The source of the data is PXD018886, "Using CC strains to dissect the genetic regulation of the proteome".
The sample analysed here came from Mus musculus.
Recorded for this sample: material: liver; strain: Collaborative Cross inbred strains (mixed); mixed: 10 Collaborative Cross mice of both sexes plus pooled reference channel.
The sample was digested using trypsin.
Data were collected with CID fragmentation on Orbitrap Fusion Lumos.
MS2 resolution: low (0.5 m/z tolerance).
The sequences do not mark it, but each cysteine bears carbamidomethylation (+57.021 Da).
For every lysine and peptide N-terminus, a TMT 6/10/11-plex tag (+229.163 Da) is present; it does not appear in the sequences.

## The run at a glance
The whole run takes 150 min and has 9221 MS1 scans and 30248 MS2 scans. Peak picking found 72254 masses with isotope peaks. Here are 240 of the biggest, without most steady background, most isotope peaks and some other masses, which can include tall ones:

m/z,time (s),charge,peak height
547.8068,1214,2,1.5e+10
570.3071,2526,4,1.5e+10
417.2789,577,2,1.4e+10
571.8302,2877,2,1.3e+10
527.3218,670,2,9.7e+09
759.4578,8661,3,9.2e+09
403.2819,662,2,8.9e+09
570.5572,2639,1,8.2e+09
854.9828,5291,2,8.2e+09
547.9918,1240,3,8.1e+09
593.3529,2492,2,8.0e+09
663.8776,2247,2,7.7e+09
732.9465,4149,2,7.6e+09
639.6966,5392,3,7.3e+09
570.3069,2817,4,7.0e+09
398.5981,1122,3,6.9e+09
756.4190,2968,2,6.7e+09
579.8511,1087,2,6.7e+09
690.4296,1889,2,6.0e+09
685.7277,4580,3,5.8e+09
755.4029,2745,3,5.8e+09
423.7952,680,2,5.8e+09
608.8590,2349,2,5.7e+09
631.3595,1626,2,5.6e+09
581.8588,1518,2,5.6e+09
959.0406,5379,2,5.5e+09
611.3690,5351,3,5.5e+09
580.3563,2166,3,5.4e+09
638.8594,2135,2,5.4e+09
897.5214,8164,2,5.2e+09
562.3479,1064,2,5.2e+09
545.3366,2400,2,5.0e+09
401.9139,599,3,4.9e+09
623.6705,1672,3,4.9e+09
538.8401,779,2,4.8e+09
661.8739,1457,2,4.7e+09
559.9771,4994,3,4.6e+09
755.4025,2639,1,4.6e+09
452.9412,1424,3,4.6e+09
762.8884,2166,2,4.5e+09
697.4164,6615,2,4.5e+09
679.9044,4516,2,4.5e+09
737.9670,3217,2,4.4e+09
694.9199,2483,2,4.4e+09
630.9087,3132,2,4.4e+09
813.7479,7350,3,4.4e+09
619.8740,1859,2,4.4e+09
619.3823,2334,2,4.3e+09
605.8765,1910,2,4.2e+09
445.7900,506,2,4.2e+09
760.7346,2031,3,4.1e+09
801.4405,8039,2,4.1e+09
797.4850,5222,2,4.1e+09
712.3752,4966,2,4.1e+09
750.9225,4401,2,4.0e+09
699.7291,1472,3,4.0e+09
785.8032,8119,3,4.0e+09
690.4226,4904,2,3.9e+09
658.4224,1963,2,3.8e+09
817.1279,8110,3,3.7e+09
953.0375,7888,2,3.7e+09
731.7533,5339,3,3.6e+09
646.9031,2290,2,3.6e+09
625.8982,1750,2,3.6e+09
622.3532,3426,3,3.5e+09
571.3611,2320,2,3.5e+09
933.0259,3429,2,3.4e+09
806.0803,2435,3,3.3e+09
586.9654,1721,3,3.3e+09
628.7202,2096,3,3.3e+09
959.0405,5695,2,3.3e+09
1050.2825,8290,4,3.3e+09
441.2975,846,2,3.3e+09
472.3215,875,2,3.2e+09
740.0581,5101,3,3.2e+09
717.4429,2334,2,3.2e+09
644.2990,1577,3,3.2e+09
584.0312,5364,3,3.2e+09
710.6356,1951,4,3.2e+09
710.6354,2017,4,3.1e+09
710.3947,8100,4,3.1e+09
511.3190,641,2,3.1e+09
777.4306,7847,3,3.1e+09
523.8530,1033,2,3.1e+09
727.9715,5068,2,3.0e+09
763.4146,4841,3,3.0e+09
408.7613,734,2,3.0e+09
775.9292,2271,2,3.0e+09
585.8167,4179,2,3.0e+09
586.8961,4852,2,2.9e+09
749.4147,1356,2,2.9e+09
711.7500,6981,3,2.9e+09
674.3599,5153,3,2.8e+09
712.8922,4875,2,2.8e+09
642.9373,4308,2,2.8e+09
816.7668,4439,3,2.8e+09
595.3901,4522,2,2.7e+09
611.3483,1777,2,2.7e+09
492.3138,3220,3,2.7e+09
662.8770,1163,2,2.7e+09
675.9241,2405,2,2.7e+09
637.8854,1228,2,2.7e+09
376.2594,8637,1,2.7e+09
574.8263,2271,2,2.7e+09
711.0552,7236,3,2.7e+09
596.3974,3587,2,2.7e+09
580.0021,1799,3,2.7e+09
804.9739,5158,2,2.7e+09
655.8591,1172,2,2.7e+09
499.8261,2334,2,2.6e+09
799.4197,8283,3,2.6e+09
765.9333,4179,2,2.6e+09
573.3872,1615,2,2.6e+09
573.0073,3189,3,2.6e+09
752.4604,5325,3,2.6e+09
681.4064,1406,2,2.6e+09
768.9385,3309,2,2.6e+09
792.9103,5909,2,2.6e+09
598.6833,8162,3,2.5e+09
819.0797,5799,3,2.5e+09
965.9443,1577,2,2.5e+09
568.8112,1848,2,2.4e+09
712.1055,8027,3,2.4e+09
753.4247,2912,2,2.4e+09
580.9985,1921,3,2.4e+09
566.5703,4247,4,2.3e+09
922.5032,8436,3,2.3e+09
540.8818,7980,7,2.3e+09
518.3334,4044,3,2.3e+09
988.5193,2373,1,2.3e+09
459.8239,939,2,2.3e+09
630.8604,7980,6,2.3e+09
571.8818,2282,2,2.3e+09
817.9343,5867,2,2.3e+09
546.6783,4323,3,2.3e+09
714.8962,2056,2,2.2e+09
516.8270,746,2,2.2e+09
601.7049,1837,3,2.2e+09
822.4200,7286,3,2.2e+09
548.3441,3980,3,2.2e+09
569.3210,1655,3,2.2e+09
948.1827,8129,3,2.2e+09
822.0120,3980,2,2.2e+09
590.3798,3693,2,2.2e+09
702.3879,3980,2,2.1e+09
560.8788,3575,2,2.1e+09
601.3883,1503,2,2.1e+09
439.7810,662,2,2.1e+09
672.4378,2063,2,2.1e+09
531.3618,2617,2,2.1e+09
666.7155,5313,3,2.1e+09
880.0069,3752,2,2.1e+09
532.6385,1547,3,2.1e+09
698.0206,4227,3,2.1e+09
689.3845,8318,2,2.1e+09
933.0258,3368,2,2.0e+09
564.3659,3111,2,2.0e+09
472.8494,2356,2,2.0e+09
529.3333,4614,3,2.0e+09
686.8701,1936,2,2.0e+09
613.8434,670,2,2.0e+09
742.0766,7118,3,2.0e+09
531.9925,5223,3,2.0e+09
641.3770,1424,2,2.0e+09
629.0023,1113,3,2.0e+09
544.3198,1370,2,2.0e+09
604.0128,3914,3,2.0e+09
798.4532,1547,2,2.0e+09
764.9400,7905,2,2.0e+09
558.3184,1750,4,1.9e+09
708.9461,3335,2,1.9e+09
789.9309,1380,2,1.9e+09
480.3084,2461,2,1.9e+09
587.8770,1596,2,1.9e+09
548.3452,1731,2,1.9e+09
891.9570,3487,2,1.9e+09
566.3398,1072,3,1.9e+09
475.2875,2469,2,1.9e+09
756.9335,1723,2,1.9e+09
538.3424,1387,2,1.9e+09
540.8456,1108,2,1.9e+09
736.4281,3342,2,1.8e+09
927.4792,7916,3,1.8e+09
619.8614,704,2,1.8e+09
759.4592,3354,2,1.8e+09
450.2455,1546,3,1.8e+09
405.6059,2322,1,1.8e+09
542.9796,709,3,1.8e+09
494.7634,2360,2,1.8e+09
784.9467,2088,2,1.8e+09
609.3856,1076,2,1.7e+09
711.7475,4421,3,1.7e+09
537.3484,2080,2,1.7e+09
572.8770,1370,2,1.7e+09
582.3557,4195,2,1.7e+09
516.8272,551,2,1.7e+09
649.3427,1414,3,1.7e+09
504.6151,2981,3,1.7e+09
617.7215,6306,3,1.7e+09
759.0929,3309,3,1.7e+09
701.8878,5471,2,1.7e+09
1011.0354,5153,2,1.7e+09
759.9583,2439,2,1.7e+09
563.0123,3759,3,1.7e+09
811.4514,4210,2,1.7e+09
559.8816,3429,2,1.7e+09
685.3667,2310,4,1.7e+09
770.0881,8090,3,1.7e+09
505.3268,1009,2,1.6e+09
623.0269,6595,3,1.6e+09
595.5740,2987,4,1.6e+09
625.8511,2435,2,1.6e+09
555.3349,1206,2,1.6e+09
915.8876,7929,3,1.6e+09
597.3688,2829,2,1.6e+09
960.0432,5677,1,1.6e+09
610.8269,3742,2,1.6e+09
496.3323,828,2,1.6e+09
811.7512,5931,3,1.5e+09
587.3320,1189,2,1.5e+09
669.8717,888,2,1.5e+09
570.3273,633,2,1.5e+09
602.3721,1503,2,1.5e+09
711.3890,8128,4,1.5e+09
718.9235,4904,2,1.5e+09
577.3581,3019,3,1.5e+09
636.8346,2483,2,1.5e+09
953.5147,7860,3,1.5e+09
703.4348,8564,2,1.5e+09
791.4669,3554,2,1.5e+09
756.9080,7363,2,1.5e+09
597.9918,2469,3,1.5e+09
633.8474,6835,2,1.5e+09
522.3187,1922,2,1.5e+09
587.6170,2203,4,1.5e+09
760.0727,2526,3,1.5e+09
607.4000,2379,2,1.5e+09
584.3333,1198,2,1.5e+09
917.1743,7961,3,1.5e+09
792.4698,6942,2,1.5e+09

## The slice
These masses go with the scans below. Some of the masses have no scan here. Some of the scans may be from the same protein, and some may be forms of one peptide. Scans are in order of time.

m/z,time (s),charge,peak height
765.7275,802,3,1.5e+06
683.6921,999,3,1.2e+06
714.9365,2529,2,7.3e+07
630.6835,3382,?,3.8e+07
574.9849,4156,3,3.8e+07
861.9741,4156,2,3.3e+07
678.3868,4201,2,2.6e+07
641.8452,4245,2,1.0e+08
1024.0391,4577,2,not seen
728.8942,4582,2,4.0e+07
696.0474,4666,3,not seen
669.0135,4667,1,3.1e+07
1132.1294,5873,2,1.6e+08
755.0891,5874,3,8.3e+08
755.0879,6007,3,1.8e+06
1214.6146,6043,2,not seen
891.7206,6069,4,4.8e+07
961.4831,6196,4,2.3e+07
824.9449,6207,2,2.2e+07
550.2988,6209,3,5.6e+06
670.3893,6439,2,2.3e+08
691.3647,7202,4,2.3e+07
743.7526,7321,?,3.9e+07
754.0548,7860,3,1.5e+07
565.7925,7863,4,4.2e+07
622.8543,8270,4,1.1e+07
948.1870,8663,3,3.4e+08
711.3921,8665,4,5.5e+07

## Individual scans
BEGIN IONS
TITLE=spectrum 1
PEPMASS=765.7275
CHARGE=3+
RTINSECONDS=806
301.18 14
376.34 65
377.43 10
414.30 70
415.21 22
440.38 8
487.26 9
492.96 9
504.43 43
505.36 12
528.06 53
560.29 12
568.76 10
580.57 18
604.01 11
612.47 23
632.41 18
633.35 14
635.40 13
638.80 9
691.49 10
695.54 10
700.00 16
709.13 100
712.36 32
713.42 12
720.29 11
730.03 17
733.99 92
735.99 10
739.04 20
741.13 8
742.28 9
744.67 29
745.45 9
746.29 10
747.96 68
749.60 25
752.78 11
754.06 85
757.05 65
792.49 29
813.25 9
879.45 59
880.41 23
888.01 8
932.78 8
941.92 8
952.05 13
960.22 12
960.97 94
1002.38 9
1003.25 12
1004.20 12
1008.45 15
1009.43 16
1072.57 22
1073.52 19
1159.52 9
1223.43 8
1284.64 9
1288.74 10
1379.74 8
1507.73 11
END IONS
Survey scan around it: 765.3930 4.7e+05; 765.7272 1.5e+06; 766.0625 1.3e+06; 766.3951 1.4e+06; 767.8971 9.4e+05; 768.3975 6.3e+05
Peak identities: 376.34 y1 +K, 504.43 y2 +Q, 632.41 y3 +Q, 879.45 y5 +SC, 440.38 y5(2+), 1008.45 y6 +E, 568.76 y7(2+) +Q, 612.47 y8(2+) +S, 742.28 y11(2+) +STA, 941.92 y16(2+), 301.18 b1 +A, 414.30 b2 +I, 712.36 b6, 1072.57 b10, 1159.52 b11 +S, 580.57 b11(2+), 709.13 b13(2+) +QE, 638.80 y9-H2O(2+), 528.06 b10-H2O(2+), 635.40 b12-H2O(2+), 700.00 b13-H2O(2+), 792.49 y4 or y12(2+), 377.43 y1 13C, 415.21 b2 13C, 505.36 y2 13C, 713.42 b6 13C, 880.41 y5 13C, 1073.52 b10 13C
Assignment: AIPGSGTSTASQESCQQK, 0.99
From: Transforming, acidic coiled-coil containing protein 2 (Tacc2, E9Q8T1)

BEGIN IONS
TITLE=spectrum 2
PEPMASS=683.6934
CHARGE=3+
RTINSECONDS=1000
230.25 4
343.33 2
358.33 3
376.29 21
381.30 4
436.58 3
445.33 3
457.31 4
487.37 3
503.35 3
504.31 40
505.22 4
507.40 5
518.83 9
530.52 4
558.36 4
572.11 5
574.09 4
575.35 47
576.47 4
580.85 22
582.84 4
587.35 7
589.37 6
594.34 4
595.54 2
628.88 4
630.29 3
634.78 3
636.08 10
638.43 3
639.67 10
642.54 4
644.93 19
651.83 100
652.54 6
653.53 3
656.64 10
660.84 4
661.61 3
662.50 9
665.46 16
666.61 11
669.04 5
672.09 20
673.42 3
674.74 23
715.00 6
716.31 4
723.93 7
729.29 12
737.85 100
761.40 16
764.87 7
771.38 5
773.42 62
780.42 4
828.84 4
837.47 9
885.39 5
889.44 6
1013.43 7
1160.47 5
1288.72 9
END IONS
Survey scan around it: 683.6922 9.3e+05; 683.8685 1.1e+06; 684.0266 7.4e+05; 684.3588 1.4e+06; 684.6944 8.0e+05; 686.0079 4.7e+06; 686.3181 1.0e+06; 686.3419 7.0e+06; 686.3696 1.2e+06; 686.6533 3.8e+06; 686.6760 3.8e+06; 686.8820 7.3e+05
Peak identities: 376.29 y1 +K, 504.31 y2 +Q, 575.35 y3 +A, 761.40 y4 +W, 381.30 y4(2+), 889.44 y5 +Q, 445.33 y5(2+), 518.83 y6(2+) +M[Oxidation], 582.84 y7(2+) +Q, 639.67 y8(2+) +N, 457.31 b2 +QV, 771.38 b5 +GQE, 885.39 b6 +N, 1013.43 b7 +Q, 507.40 b7(2+), 1160.47 b8 +M[Oxidation], 580.85 b8(2+), 1288.72 b9 +Q, 644.93 b9(2+), 737.85 b10(2+) +W, 773.42 b11(2+) +A, 487.37 y2-NH3, 558.36 y3-NH3, 636.08 b9-H2O(2+), 729.29 b10-H2O(2+) or b10-NH3(2+), 837.47 b12(2+) or y12-H2O(2+), 505.22 y2 13C, 576.47 y3 13C
Assignment: QVGQENQM[Oxidation]QWAQK, 0.99
From: Maleylacetoacetate isomerase (Gstz1, Q9WVL0)

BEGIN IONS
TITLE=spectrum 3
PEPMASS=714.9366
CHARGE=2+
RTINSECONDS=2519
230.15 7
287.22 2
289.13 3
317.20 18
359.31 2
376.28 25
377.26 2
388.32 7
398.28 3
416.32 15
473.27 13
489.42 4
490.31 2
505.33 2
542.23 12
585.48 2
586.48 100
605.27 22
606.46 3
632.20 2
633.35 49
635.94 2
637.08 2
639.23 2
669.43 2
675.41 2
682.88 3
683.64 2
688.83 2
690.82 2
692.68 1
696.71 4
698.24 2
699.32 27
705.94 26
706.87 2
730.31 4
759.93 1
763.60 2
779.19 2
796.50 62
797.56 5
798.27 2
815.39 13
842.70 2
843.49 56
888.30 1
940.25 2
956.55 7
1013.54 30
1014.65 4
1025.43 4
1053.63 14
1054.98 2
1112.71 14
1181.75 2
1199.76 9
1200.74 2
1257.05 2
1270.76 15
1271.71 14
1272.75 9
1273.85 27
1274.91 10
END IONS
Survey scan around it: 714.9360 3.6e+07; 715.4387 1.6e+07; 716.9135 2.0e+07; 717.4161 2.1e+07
Peak identities: 376.28 y1 +K, 489.42 y2 +L, 586.48 y3 +P, 699.32 y4 +L, 796.50 y5 +P, 956.55 y6 +C, 1013.54 y7 +G, 1112.71 y8 +V, 317.20 b1 +S, 416.32 b2 +V, 473.27 b3 +G, 633.35 b4 +C, 730.31 b5 +P, 843.49 b6 +L, 1053.63 b8 +PL, 398.28 b2-H2O, 289.13 a1, 388.32 a2, 605.27 a4, 815.39 a6, 705.94 p-H2O(2+), 377.26 y1 13C, 797.56 y5 13C, 1014.65 y7 13C
Assignment: SVGCPLPLK, 0.99
From: Phosphoenolpyruvate carboxykinase, cytosolic [GTP] (Pck1, Q9Z2V4)

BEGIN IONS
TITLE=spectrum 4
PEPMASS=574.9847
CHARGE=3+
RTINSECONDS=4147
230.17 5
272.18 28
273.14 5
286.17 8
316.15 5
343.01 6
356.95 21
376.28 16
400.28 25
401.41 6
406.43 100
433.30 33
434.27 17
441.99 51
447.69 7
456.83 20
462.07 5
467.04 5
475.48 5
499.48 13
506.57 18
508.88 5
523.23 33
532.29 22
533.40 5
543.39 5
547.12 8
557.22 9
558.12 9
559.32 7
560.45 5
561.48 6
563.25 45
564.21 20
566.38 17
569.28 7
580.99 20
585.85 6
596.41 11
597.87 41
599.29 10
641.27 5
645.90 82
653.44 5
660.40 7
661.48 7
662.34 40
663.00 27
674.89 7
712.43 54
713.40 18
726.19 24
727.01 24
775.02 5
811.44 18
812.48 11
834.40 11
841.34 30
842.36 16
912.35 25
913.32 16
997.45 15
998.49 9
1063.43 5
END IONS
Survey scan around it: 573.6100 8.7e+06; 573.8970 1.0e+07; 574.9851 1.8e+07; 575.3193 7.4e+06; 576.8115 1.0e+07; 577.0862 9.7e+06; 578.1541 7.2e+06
Peak identities: 272.18 y2 +PR, 400.28 y3 +Q, 563.25 y4 +Y, 841.34 y6 +DY, 912.35 y7 +A, 456.83 y7(2+), 506.57 y8(2+) +V, 599.29 b4, 712.43 b5 +L, 811.44 b6 +V, 406.43 b6(2+), 441.99 b7(2+) +A, 997.45 b8 +D, 499.48 b8(2+), 580.99 b9(2+) +Y, 662.34 b10(2+) +Y, 775.02 b12(2+) +QP, 447.69 y7-H2O(2+), 653.44 b10-H2O(2+), 726.19 y5 or b11(2+), 401.41 y3 13C, 564.21 y4 13C, 713.40 b5 13C, 812.48 b6 13C, 842.36 y6 13C, 913.32 y7 13C, 998.49 b8 13C
Assignment: QLAGLVADYYQPR, 0.99
From: Alpha-N-acetylglucosaminidase (Naglu, O88325)

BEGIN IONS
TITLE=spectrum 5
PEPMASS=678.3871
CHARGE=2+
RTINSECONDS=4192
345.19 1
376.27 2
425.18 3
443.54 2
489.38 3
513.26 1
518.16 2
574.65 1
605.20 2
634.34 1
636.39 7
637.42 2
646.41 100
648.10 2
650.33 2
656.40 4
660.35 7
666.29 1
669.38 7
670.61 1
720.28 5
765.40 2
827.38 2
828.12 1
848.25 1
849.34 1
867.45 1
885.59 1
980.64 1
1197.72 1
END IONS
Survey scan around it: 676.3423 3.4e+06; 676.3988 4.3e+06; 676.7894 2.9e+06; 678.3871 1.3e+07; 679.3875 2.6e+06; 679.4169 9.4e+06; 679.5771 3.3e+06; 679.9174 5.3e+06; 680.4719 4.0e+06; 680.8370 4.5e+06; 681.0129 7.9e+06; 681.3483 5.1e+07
Peak identities: 376.27 y1 +K, 489.38 y2 +L, 636.39 y3 +F, 720.28 b4, 867.45 b5 +F, 669.38 p-H2O(2+), 637.42 y3 13C
Assignment: DIM[Oxidation]DFLK, 0.90
From: UDP-glucuronosyltransferase 3A2 (Ugt3a2, Q8JZZ0)

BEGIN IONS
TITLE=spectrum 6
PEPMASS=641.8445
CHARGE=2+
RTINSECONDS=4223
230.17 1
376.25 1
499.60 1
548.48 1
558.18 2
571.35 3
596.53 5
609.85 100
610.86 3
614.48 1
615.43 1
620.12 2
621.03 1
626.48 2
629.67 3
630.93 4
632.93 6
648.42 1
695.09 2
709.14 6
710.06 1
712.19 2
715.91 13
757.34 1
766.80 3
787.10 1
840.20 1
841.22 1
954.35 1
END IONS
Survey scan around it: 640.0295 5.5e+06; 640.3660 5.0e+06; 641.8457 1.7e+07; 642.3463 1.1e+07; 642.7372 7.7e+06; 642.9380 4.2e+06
Peak identities: 571.35 b3 +VLE, 757.34 b4 +W, 632.93 p-H2O(2+)
Assignment: VLEWM[Oxidation]FGR, 0.90
From: Phosphoenolpyruvate carboxykinase, cytosolic [GTP] (Pck1, Q9Z2V4)

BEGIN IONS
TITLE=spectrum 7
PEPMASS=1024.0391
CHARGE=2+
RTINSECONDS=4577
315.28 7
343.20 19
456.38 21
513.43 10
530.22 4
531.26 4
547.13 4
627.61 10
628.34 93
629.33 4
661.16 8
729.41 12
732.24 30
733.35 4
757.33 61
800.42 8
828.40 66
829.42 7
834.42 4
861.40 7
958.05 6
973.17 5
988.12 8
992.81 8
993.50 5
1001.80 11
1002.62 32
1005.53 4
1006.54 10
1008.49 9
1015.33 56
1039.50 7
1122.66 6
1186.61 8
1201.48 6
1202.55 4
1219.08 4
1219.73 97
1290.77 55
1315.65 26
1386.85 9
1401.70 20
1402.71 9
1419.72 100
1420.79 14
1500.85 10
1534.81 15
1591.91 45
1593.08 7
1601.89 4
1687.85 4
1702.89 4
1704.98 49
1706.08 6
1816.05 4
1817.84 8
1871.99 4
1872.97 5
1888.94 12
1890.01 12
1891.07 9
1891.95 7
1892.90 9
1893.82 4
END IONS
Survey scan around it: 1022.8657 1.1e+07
Peak identities: 547.13 y5, 661.16 y6 +N, 732.24 y7 +A, 861.40 y8 +E, 1008.49 y9 +F, 1122.66 y10 +N, 1219.73 y11 +P, 1290.77 y12 +A, 1419.72 y13 +E, 1534.81 y14 +D, 1591.91 y15 +G, 1704.98 y16 +L, 343.20 b1 +L, 456.38 b2 +L, 513.43 b3 +G, 628.34 b4 +D, 757.33 b5 +E, 828.40 b6 +A, 1039.50 b8 +PN, 1186.61 b9 +F, 1315.65 b10 +E, 1386.85 b11 +A, 1500.85 b12 +N, 1601.89 b13 +T, 1702.89 b14 +T, 1816.05 b15 +I, 530.22 y5-NH3, 1201.48 y11-H2O, 1401.70 y13-H2O, 1687.85 y16-NH3, 315.28 a1, 729.41 a5, 800.42 a6, 1015.33 p-H2O(2+), 629.33 b4 13C, 733.35 y7 13C, 829.42 b6 13C, 1402.71 y13-H2O 13C, 1420.79 y13 13C, 1593.08 y15 13C, 1706.08 y16 13C
Assignment: LLGDEAPNFEANTTIGR, 0.99
From: Peroxiredoxin-6 (Prdx6, O08709)

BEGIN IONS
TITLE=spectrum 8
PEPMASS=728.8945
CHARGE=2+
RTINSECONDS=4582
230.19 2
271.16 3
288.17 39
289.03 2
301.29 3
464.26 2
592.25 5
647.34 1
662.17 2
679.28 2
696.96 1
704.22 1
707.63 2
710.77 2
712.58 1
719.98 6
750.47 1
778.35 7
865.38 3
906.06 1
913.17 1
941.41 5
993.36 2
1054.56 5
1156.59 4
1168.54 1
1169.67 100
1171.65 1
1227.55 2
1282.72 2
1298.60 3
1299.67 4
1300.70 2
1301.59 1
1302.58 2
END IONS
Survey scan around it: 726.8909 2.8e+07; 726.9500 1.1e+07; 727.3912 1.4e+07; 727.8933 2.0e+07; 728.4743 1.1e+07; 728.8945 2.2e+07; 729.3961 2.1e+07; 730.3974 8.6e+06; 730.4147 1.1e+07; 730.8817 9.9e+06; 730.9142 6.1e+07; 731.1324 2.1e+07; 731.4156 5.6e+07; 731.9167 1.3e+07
Peak identities: 288.17 y2 +LR, 679.28 y5 +YLD, 865.38 y6 +W, 993.36 y7 +Q, 1156.59 y8 +Y, 301.29 b1 +A, 464.26 b2 +Y, 592.25 b3 +Q, 778.35 b4 +W, 941.41 b5 +Y, 1054.56 b6 +L, 1169.67 b7 +D, 1282.72 b8 +L, 271.16 y2-NH3, 719.98 p-H2O(2+)
Assignment: AYQWYLDLR, 0.99
From: Asparaginyl-tRNA synthetase (Nars2, Q8BGV0)

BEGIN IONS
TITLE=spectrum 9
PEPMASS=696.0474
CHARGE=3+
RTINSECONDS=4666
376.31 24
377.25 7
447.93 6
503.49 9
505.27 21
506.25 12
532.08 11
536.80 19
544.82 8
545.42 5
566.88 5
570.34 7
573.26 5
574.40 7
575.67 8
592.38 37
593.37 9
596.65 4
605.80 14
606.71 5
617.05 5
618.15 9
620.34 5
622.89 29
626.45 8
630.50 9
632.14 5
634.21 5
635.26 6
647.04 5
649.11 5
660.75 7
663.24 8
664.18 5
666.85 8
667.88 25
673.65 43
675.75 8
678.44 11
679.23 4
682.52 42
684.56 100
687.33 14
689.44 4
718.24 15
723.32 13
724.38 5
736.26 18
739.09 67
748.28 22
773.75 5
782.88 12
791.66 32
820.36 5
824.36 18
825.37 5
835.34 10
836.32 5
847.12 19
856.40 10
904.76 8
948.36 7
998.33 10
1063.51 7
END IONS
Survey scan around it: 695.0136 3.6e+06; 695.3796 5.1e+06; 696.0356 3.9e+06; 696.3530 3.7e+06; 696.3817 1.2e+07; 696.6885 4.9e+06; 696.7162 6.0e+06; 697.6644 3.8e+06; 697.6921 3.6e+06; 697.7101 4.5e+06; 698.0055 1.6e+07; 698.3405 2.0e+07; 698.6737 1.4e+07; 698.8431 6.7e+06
Peak identities: 376.31 y1 +K, 505.27 y2 +E, 592.38 y3 +S, 723.32 y4 +M, 824.36 y5 +T, 620.34 b3 +NLY, 820.36 b5 +SL, 503.49 b7(2+) +NA, 682.52 b11(2+), 791.66 b13(2+) +MS, 856.40 b14(2+) +E, 574.40 y3-H2O, 1063.51 y8-H2O, 689.44 b4-H2O, 622.89 b10-H2O(2+), 673.65 b11-H2O(2+), 739.09 b12-H2O(2+), 847.12 b14-H2O(2+), 377.25 y1 13C, 593.37 y3 13C, 724.38 y4 13C, 825.37 y5 13C
Assignment: NLYSLNAGSLTMSEK, 0.90
From: UTP--glucose-1-phosphate uridylyltransferase (Ugp2, Q91ZJ5)

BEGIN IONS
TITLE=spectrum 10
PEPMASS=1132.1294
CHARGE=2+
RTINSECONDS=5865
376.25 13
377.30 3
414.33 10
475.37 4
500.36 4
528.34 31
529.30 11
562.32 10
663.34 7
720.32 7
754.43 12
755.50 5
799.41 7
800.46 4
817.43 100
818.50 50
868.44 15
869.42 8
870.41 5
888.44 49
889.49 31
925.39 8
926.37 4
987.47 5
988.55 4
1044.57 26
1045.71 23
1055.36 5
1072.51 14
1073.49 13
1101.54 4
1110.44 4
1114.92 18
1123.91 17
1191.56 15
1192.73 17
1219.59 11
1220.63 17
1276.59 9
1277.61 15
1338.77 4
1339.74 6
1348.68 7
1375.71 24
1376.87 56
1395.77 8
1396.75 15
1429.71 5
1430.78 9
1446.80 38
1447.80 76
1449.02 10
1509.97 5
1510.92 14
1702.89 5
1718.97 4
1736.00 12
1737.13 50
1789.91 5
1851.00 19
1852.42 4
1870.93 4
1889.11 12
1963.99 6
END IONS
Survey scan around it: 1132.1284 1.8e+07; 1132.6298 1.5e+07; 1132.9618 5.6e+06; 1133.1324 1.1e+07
Peak identities: 376.25 y1 +K, 475.37 y2 +V, 562.32 y3 +S, 663.34 y4 +T, 720.32 y5 +G, 817.43 y6 +P, 888.44 y7 +A, 987.47 y8 +V, 1191.56 y10 +FG, 1338.77 y11 +F, 1395.77 y12 +G, 1509.97 y13 +N, 1736.00 y15 +PE, 414.33 b2 +AI, 528.34 b3 +N, 754.43 b5 +PE, 868.44 b6 +N, 1072.51 b8 +GF, 1219.59 b9 +F, 1276.59 b10 +G, 1375.71 b11 +V, 1446.80 b12 +A, 799.41 y6-H2O, 1718.97 y15-NH3, 1055.36 b8-NH3, 1429.71 b12-NH3, 1870.93 b17-NH3, 500.36 a3, 1044.57 y9 or a8, 1123.91 p-NH3(2+), 377.30 y1 13C, 529.30 b3 13C, 818.50 y6 13C, 869.42 b6 13C, 889.49 y7 13C, 988.55 y8 13C
Assignment: AINPENGFFGVAPGTSVK, 0.99
From: Phosphoenolpyruvate carboxykinase, cytosolic [GTP] (Pck1, Q9Z2V4)

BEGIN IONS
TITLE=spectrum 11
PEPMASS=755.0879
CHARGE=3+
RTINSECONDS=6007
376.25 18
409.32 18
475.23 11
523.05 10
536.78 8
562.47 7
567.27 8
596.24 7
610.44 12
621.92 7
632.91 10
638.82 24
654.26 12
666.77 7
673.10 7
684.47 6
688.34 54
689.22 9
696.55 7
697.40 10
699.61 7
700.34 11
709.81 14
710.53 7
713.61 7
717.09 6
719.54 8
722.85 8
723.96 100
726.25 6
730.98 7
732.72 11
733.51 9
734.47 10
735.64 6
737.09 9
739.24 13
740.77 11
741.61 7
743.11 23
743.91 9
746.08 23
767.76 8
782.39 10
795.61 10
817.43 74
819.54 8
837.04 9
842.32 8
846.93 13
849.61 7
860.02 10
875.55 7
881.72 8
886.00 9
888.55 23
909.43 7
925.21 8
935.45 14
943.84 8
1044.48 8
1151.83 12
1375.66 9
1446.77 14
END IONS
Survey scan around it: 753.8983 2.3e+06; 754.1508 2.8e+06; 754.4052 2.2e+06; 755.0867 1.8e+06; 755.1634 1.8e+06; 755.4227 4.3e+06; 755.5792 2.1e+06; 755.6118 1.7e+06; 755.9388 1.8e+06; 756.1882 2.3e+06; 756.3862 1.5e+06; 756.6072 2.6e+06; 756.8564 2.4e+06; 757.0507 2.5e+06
Same neutral mass as scan 10, in a different charge state, but 2 min later. The peaks in common include that scan's b11, b12, y1, y2, y3, y6 and y7.
Peak identities: 376.25 y1 +K, 475.23 y2 +V, 562.47 y3 +S, 817.43 y6 +PGT, 409.32 y6(2+), 888.55 y7 +A, 523.05 y9(2+) +GV, 596.24 y10(2+) +F, 536.78 b8(2+), 610.44 b9(2+) +F, 638.82 b10(2+) +G, 1375.66 b11 +V, 688.34 b11(2+), 1446.77 b12 +A, 723.96 b12(2+), 886.00 b16-H2O(2+), 935.45 b17-H2O(2+), 1044.48 y9 or a8
Assignment: AINPENGFFGVAPGTSVK, 0.99
From: Phosphoenolpyruvate carboxykinase, cytosolic [GTP] (Pck1, Q9Z2V4)

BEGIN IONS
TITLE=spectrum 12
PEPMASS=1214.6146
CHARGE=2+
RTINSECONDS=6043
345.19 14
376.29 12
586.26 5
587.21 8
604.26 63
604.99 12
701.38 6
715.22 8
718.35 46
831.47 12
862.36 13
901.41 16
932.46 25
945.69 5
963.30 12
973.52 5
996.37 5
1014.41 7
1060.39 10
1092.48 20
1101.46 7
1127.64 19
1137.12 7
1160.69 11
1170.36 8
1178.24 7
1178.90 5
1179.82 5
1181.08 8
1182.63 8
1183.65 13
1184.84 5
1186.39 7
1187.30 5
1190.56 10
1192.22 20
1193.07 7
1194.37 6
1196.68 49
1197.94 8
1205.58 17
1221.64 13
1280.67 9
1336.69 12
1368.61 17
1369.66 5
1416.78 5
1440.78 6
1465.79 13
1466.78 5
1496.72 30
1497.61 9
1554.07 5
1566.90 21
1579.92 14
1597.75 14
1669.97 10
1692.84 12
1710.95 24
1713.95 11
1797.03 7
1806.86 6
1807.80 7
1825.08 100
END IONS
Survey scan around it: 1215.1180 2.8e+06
Peak identities: 376.29 y1 +K, 604.26 y3 +PM, 718.35 y4 +N, 831.47 y5 +L, 932.46 y6 +T, 1060.39 y7 +Q, 1336.69 y9 +EF, 1465.79 y10 +E, 1566.90 y11 +T, 1713.95 y12 +F, 345.19 b1 +D, 587.21 b4 +GGQ, 715.22 b5 +Q, 862.36 b6 +F, 963.30 b7 +T, 1092.48 b8 +E, 1221.64 b9 +E, 1368.61 b10 +F, 1496.72 b11 +Q, 1597.75 b12 +T, 1710.95 b13 +L, 1825.08 b14 +N, 586.26 y3-H2O, 701.38 y4-NH3, 1190.56 y8-NH3, 945.69 b7-H2O, 1692.84 b13-H2O, 1806.86 b14-H2O, 1205.58 p-H2O(2+), 1369.66 b10 13C, 1466.78 y10 13C, 1497.61 b11 13C
Assignment: DGGQQFTEEFQTLNPMK, 0.99
From: Maleylacetoacetate isomerase (Gstz1, Q9WVL0)

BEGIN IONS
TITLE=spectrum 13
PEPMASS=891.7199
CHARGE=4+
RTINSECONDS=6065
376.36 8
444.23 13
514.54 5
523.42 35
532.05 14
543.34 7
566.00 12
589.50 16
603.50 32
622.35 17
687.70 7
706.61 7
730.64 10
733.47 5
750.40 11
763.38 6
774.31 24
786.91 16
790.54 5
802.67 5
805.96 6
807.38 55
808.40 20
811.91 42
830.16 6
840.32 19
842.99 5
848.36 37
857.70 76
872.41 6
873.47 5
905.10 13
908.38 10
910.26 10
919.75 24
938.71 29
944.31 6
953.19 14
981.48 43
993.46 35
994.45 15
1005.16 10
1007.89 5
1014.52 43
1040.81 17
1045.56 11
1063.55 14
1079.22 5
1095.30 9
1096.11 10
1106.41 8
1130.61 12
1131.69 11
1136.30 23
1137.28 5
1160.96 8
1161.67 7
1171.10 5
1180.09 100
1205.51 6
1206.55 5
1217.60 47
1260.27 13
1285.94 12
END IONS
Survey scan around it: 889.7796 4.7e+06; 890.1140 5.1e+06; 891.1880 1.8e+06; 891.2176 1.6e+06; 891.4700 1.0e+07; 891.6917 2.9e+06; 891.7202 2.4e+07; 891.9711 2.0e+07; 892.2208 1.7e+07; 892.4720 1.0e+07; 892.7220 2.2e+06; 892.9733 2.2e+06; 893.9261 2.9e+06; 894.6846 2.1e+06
Peak identities: no ion series assigned
Assignment: unknown

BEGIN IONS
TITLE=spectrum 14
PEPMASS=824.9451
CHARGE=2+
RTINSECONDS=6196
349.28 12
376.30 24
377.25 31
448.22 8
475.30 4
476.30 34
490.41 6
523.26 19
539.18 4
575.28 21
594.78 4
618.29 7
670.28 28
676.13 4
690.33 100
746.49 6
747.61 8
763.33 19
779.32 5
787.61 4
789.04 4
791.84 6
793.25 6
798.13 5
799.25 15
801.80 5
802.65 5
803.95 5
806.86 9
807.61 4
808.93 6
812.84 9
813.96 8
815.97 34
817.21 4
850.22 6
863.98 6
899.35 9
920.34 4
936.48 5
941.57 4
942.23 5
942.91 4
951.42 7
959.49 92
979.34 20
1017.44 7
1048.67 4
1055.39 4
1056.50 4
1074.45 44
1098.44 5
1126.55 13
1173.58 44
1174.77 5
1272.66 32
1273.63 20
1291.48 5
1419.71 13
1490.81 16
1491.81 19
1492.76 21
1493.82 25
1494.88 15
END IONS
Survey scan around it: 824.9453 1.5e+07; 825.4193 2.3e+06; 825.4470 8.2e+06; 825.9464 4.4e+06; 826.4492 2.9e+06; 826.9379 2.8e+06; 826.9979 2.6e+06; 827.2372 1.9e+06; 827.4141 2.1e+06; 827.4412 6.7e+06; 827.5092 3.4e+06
Peak identities: 376.30 y1 +K, 523.26 y2 +F, 670.28 y3 +F, 959.49 y5 +CE, 1074.45 y6 +D, 1173.58 y7 +V, 1272.66 y8 +V, 377.25 b1 +F, 476.30 b2 +V, 575.28 b3 +V, 690.33 b4 +D, 979.34 b6 +CE, 1126.55 b7 +F, 1273.63 b8 +F, 941.57 y5-H2O, 349.28 a1, 448.22 a2, 951.42 a6, 815.97 p-H2O(2+), 1174.77 y7 13C
Assignment: FVVDCEFFK, 0.99
From: GPI inositol-deacylase (Pgap1, Q3UUQ7)

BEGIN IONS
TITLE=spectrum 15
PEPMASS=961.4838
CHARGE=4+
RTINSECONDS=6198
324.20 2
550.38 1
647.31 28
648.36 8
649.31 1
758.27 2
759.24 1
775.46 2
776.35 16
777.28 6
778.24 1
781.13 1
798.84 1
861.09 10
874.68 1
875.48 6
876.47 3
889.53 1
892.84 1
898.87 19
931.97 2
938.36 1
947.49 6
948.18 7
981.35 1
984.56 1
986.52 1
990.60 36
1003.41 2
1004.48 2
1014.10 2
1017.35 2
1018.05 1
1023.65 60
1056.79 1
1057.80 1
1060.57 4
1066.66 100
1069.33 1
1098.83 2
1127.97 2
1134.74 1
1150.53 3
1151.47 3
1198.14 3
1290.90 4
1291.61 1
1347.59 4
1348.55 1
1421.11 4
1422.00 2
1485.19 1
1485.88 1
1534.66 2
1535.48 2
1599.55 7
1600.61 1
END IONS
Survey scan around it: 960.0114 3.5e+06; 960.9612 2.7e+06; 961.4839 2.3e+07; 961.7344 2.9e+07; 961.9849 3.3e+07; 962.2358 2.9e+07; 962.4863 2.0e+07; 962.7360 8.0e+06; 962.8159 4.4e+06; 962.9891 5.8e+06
Peak identities: 647.31 y4, 776.35 y5 +E, 875.48 y6 +V, 1003.41 y7 +Q, 1150.53 y8 +F, 861.09 b22(3+), 1421.11 b24(2+) +LF, 947.49 b24(3+), 1534.66 b26(2+) +QV, 1023.65 b26(3+), 1066.66 b27(3+) +E, 648.36 y4 13C, 777.28 y5 13C, 876.47 y6 13C
Assignment: DNGFVHIHTPVLTSNDCEGAGELFQVEPSSK, 0.99
From: Asparaginyl-tRNA synthetase (Nars2, Q8BGV0)

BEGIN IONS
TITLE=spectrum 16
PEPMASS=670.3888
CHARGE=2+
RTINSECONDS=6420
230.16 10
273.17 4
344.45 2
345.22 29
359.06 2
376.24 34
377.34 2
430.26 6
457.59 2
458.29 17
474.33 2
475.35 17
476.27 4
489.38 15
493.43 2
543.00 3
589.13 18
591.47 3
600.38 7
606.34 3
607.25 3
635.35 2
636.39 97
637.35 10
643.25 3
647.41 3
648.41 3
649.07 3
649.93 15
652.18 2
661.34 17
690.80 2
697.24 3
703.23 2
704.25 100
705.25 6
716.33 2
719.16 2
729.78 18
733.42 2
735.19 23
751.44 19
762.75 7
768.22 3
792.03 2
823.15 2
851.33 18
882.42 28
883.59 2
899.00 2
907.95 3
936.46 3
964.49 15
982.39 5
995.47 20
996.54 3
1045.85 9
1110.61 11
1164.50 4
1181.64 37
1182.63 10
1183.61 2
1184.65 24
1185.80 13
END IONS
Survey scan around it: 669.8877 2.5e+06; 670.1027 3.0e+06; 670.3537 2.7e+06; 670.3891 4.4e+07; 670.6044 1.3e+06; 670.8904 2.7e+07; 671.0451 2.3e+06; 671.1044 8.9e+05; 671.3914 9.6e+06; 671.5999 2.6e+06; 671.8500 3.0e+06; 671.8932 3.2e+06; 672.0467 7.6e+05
Compared with scan 5, the neutral mass is about 16.00 Da lighter. The peaks in common include scan 5's y1, y2 and y3. Shifted by that mass: that scan's b4 to 704.25, b5 to 851.33.
Peak identities: 376.24 y1 +K, 489.38 y2 +L, 636.39 y3 +F, 751.44 y4 +D, 882.42 y5 +M, 995.47 y6 +I, 345.22 b1 +D, 458.29 b2 +I, 589.13 b3 +M, 704.25 b4 +D, 851.33 b5 +F, 964.49 b6 +L, 733.42 y4-H2O, 430.26 a2, 936.46 a6, 661.34 p-H2O(2+), 377.34 y1 13C, 637.35 y3 13C, 705.25 b4 13C, 883.59 y5 13C, 996.54 y6 13C
Assignment: DIMDFLK, 0.99
From: UDP-glucuronosyltransferase 3A2 (Ugt3a2, Q8JZZ0)

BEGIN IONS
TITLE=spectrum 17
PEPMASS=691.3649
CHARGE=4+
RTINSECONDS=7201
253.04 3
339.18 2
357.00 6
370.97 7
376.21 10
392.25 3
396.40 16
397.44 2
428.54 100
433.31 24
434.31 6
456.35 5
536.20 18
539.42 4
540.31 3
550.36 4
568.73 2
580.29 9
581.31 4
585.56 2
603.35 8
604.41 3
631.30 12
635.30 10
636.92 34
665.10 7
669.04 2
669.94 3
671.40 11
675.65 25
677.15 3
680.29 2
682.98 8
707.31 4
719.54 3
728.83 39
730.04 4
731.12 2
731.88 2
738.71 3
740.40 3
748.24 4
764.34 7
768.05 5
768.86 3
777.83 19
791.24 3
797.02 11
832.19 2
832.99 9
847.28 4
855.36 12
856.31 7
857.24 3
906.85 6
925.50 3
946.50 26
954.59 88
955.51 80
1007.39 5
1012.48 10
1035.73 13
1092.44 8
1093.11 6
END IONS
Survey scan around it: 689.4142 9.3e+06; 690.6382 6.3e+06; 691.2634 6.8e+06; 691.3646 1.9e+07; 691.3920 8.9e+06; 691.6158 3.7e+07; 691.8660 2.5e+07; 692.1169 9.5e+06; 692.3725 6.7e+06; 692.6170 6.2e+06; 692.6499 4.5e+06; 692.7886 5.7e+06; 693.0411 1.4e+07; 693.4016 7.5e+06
Peak identities: 376.21 y1 +K, 433.31 y2 +G, 580.29 y3 +F, 797.02 y11(2+), 954.59 y14(2+) +PFA, 636.92 y14(3+), 1012.48 y15(2+) +D, 456.35 b2 +II, 603.35 b3 +M[Oxidation], 740.40 b4 +H, 855.36 b5 +D, 777.83 b11(2+), 434.31 y2 13C, 581.31 y3 13C, 604.41 b3 13C, 856.31 b5 13C
Assignment: IIM[Oxidation]HDPFAMRPFFGYNFGK, 0.99
From: Phosphoenolpyruvate carboxykinase, cytosolic [GTP] (Pck1, Q9Z2V4)

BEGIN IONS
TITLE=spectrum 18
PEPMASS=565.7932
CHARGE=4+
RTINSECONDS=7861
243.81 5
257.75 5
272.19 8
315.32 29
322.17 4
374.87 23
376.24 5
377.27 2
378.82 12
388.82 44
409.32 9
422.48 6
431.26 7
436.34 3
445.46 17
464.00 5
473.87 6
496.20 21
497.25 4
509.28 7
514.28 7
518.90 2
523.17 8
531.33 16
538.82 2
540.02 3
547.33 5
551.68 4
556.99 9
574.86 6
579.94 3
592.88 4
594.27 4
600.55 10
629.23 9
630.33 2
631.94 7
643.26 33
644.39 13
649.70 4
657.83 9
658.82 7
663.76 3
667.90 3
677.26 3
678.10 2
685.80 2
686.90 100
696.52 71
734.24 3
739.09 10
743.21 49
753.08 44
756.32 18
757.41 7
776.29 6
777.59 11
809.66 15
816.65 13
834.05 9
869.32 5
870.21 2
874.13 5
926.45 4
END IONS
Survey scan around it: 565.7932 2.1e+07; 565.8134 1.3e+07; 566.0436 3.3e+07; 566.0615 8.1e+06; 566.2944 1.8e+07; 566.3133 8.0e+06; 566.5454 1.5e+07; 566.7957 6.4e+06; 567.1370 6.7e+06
Peak identities: 272.19 y2 +PR, 409.32 y3 +H, 496.20 y4 +S, 643.26 y5 +F, 756.32 y6 +L, 378.82 y6(2+), 556.99 y9(2+) +WGI, 600.55 y10(2+) +S, 657.83 y11(2+) +D, 743.21 y13(2+) +LG, 816.65 y14(2+) +F, 514.28 b2 +FH, 629.23 b3 +D, 315.32 b3(2+), 776.29 b4 +F, 388.82 b4(2+), 445.46 b5(2+) +L, 531.33 b7(2+) +GD, 574.86 b8(2+) +S, 667.90 b9(2+) +W, 696.52 b10(2+) +G, 753.08 b11(2+) +I, 809.66 b12(2+) +L, 497.25 y4 13C, 630.33 b3 13C, 644.39 y5 13C, 757.41 y6 13C
Assignment: FHDFLGDSWGILFSHPR, 0.99
From: Peroxiredoxin-6 (Prdx6, O08709)

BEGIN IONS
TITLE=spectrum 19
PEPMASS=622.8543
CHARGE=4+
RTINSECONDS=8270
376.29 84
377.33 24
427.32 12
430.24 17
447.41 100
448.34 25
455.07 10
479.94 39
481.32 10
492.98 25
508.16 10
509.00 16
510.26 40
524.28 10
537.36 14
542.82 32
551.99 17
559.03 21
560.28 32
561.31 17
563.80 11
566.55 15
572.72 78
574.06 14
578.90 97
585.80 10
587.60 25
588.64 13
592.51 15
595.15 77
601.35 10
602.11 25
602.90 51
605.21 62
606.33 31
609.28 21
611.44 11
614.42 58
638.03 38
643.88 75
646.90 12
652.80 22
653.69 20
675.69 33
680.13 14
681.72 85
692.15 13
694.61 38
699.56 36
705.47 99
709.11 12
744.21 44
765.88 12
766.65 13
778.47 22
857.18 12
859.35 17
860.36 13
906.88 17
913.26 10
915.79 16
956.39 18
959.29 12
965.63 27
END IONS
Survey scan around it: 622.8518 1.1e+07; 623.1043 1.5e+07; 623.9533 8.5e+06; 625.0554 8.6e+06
Peak identities: 376.29 y1 +K, 447.41 y2 +A, 560.28 y3 +L, 709.11 y11(2+), 765.88 y12(2+) +N, 859.35 b6, 652.80 b10(2+), 915.79 b15(2+), 694.61 b11-H2O(2+), 643.88 y10(2+) or b10-H2O(2+), 377.33 y1 13C, 448.34 y2 13C
Assignment: TWGADVVNMTTVPEVVLAK, 0.99
From: S-methyl-5'-thioadenosine phosphorylase (Mtap, Q9CQ65)

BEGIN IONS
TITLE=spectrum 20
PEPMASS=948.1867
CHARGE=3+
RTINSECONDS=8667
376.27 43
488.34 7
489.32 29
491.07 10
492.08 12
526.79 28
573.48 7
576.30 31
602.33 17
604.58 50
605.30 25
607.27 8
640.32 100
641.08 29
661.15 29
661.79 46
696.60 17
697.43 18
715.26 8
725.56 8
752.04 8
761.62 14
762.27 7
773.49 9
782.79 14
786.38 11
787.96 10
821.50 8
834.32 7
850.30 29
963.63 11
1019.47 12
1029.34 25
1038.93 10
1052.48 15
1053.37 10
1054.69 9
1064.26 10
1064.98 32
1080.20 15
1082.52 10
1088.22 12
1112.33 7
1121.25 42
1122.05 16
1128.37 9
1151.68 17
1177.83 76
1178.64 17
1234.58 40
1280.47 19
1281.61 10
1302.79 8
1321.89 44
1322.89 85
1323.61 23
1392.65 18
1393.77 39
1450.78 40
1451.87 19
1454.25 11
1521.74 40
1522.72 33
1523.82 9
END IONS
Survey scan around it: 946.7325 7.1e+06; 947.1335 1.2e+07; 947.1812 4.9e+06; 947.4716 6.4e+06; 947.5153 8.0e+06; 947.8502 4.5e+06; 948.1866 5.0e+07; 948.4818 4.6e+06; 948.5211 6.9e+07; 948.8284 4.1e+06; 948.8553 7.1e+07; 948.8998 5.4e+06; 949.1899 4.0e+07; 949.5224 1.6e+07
Peak identities: 376.27 y1 +K, 489.32 y2 +L, 602.33 y3 +L, 1321.89 y9, 1450.78 y10 +E, 782.79 y11(2+) +I, 850.30 b6, 1052.48 b8 +MA, 526.79 b8(2+), 1151.68 b9 +V, 576.30 b9(2+), 640.32 b11(2+) +GA, 1392.65 b12 +I, 1521.74 b13 +E, 761.62 b13(2+), 1029.34 b17(2+), 1064.98 b18(2+) +A, 1121.25 b19(2+) +L, 1177.83 b20(2+) +L, 1234.58 b21(2+) +L, 773.49 y11-H2O(2+), 1112.33 b19-H2O(2+), 1053.37 b8 13C, 1451.87 y10 13C, 1522.72 b13 13C
Assignment: TADGEFMAVGAIEPQFYALLLK, 0.99
From: Alpha-methylacyl-CoA racemase (Amacr, O09174)

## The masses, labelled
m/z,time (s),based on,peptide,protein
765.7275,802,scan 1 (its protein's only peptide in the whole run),AIPGSGTSTASQESCQQK,Tacc2 (rests on one peptide)
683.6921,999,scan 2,QVGQENQM[Oxidation]QWAQK,Gstz1
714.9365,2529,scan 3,SVGCPLPLK,Pck1
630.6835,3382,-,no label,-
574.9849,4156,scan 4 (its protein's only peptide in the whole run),QLAGLVADYYQPR,Naglu (rests on one peptide)
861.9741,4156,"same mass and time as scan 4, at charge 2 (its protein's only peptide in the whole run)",QLAGLVADYYQPR,Naglu (rests on one peptide)
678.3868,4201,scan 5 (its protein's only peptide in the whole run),DIM[Oxidation]DFLK,Ugt3a2 (rests on one peptide)
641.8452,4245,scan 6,VLEWM[Oxidation]FGR,Pck1
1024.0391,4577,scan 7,LLGDEAPNFEANTTIGR,Prdx6
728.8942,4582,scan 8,AYQWYLDLR,Nars2
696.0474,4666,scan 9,NLYSLNAGSLTMSEK,Ugp2
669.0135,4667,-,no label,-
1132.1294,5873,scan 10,AINPENGFFGVAPGTSVK,Pck1
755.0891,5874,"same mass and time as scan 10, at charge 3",AINPENGFFGVAPGTSVK,Pck1
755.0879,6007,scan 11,AINPENGFFGVAPGTSVK,Pck1
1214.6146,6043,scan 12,DGGQQFTEEFQTLNPMK,Gstz1
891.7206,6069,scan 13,no label,-
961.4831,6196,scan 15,DNGFVHIHTPVLTSNDCEGAGELFQVEPSSK,Nars2
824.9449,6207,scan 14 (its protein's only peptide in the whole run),FVVDCEFFK,Pgap1 (rests on one peptide)
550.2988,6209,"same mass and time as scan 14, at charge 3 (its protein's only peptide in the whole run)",FVVDCEFFK,Pgap1 (rests on one peptide)
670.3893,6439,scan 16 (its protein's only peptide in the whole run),DIMDFLK,Ugt3a2 (rests on one peptide)
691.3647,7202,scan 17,IIM[Oxidation]HDPFAMRPFFGYNFGK,Pck1
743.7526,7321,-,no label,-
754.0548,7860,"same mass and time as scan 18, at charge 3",FHDFLGDSWGILFSHPR,Prdx6
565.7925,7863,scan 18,FHDFLGDSWGILFSHPR,Prdx6
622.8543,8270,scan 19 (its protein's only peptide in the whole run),TWGADVVNMTTVPEVVLAK,Mtap (rests on one peptide)
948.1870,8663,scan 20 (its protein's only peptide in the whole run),TADGEFMAVGAIEPQFYALLLK,Amacr (rests on one peptide)
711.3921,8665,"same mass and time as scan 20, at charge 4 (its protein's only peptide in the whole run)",TADGEFMAVGAIEPQFYALLLK,Amacr (rests on one peptide)

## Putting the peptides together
- Scans 2 and 12: 2 peptides of Maleylacetoacetate isomerase (Gstz1, Q9WVL0). These scans cover residues 41-57 and 121-133 of its 216 residues.
- Scans 3, 6, 10, 11 and 17: 4 peptides of Phosphoenolpyruvate carboxykinase, cytosolic [GTP] (Pck1, Q9Z2V4). These scans cover residues 195-203, 325-342, 474-492 and 536-543 of its 622 residues.
- Scans 7 and 18: 2 peptides of Peroxiredoxin-6 (Prdx6, O08709). These scans cover residues 6-22 and 25-41 of its 224 residues.
- Scans 8 and 15: 2 peptides of Asparaginyl-tRNA synthetase (Nars2, Q8BGV0). These scans cover residues 172-202 and 427-435 of its 477 residues.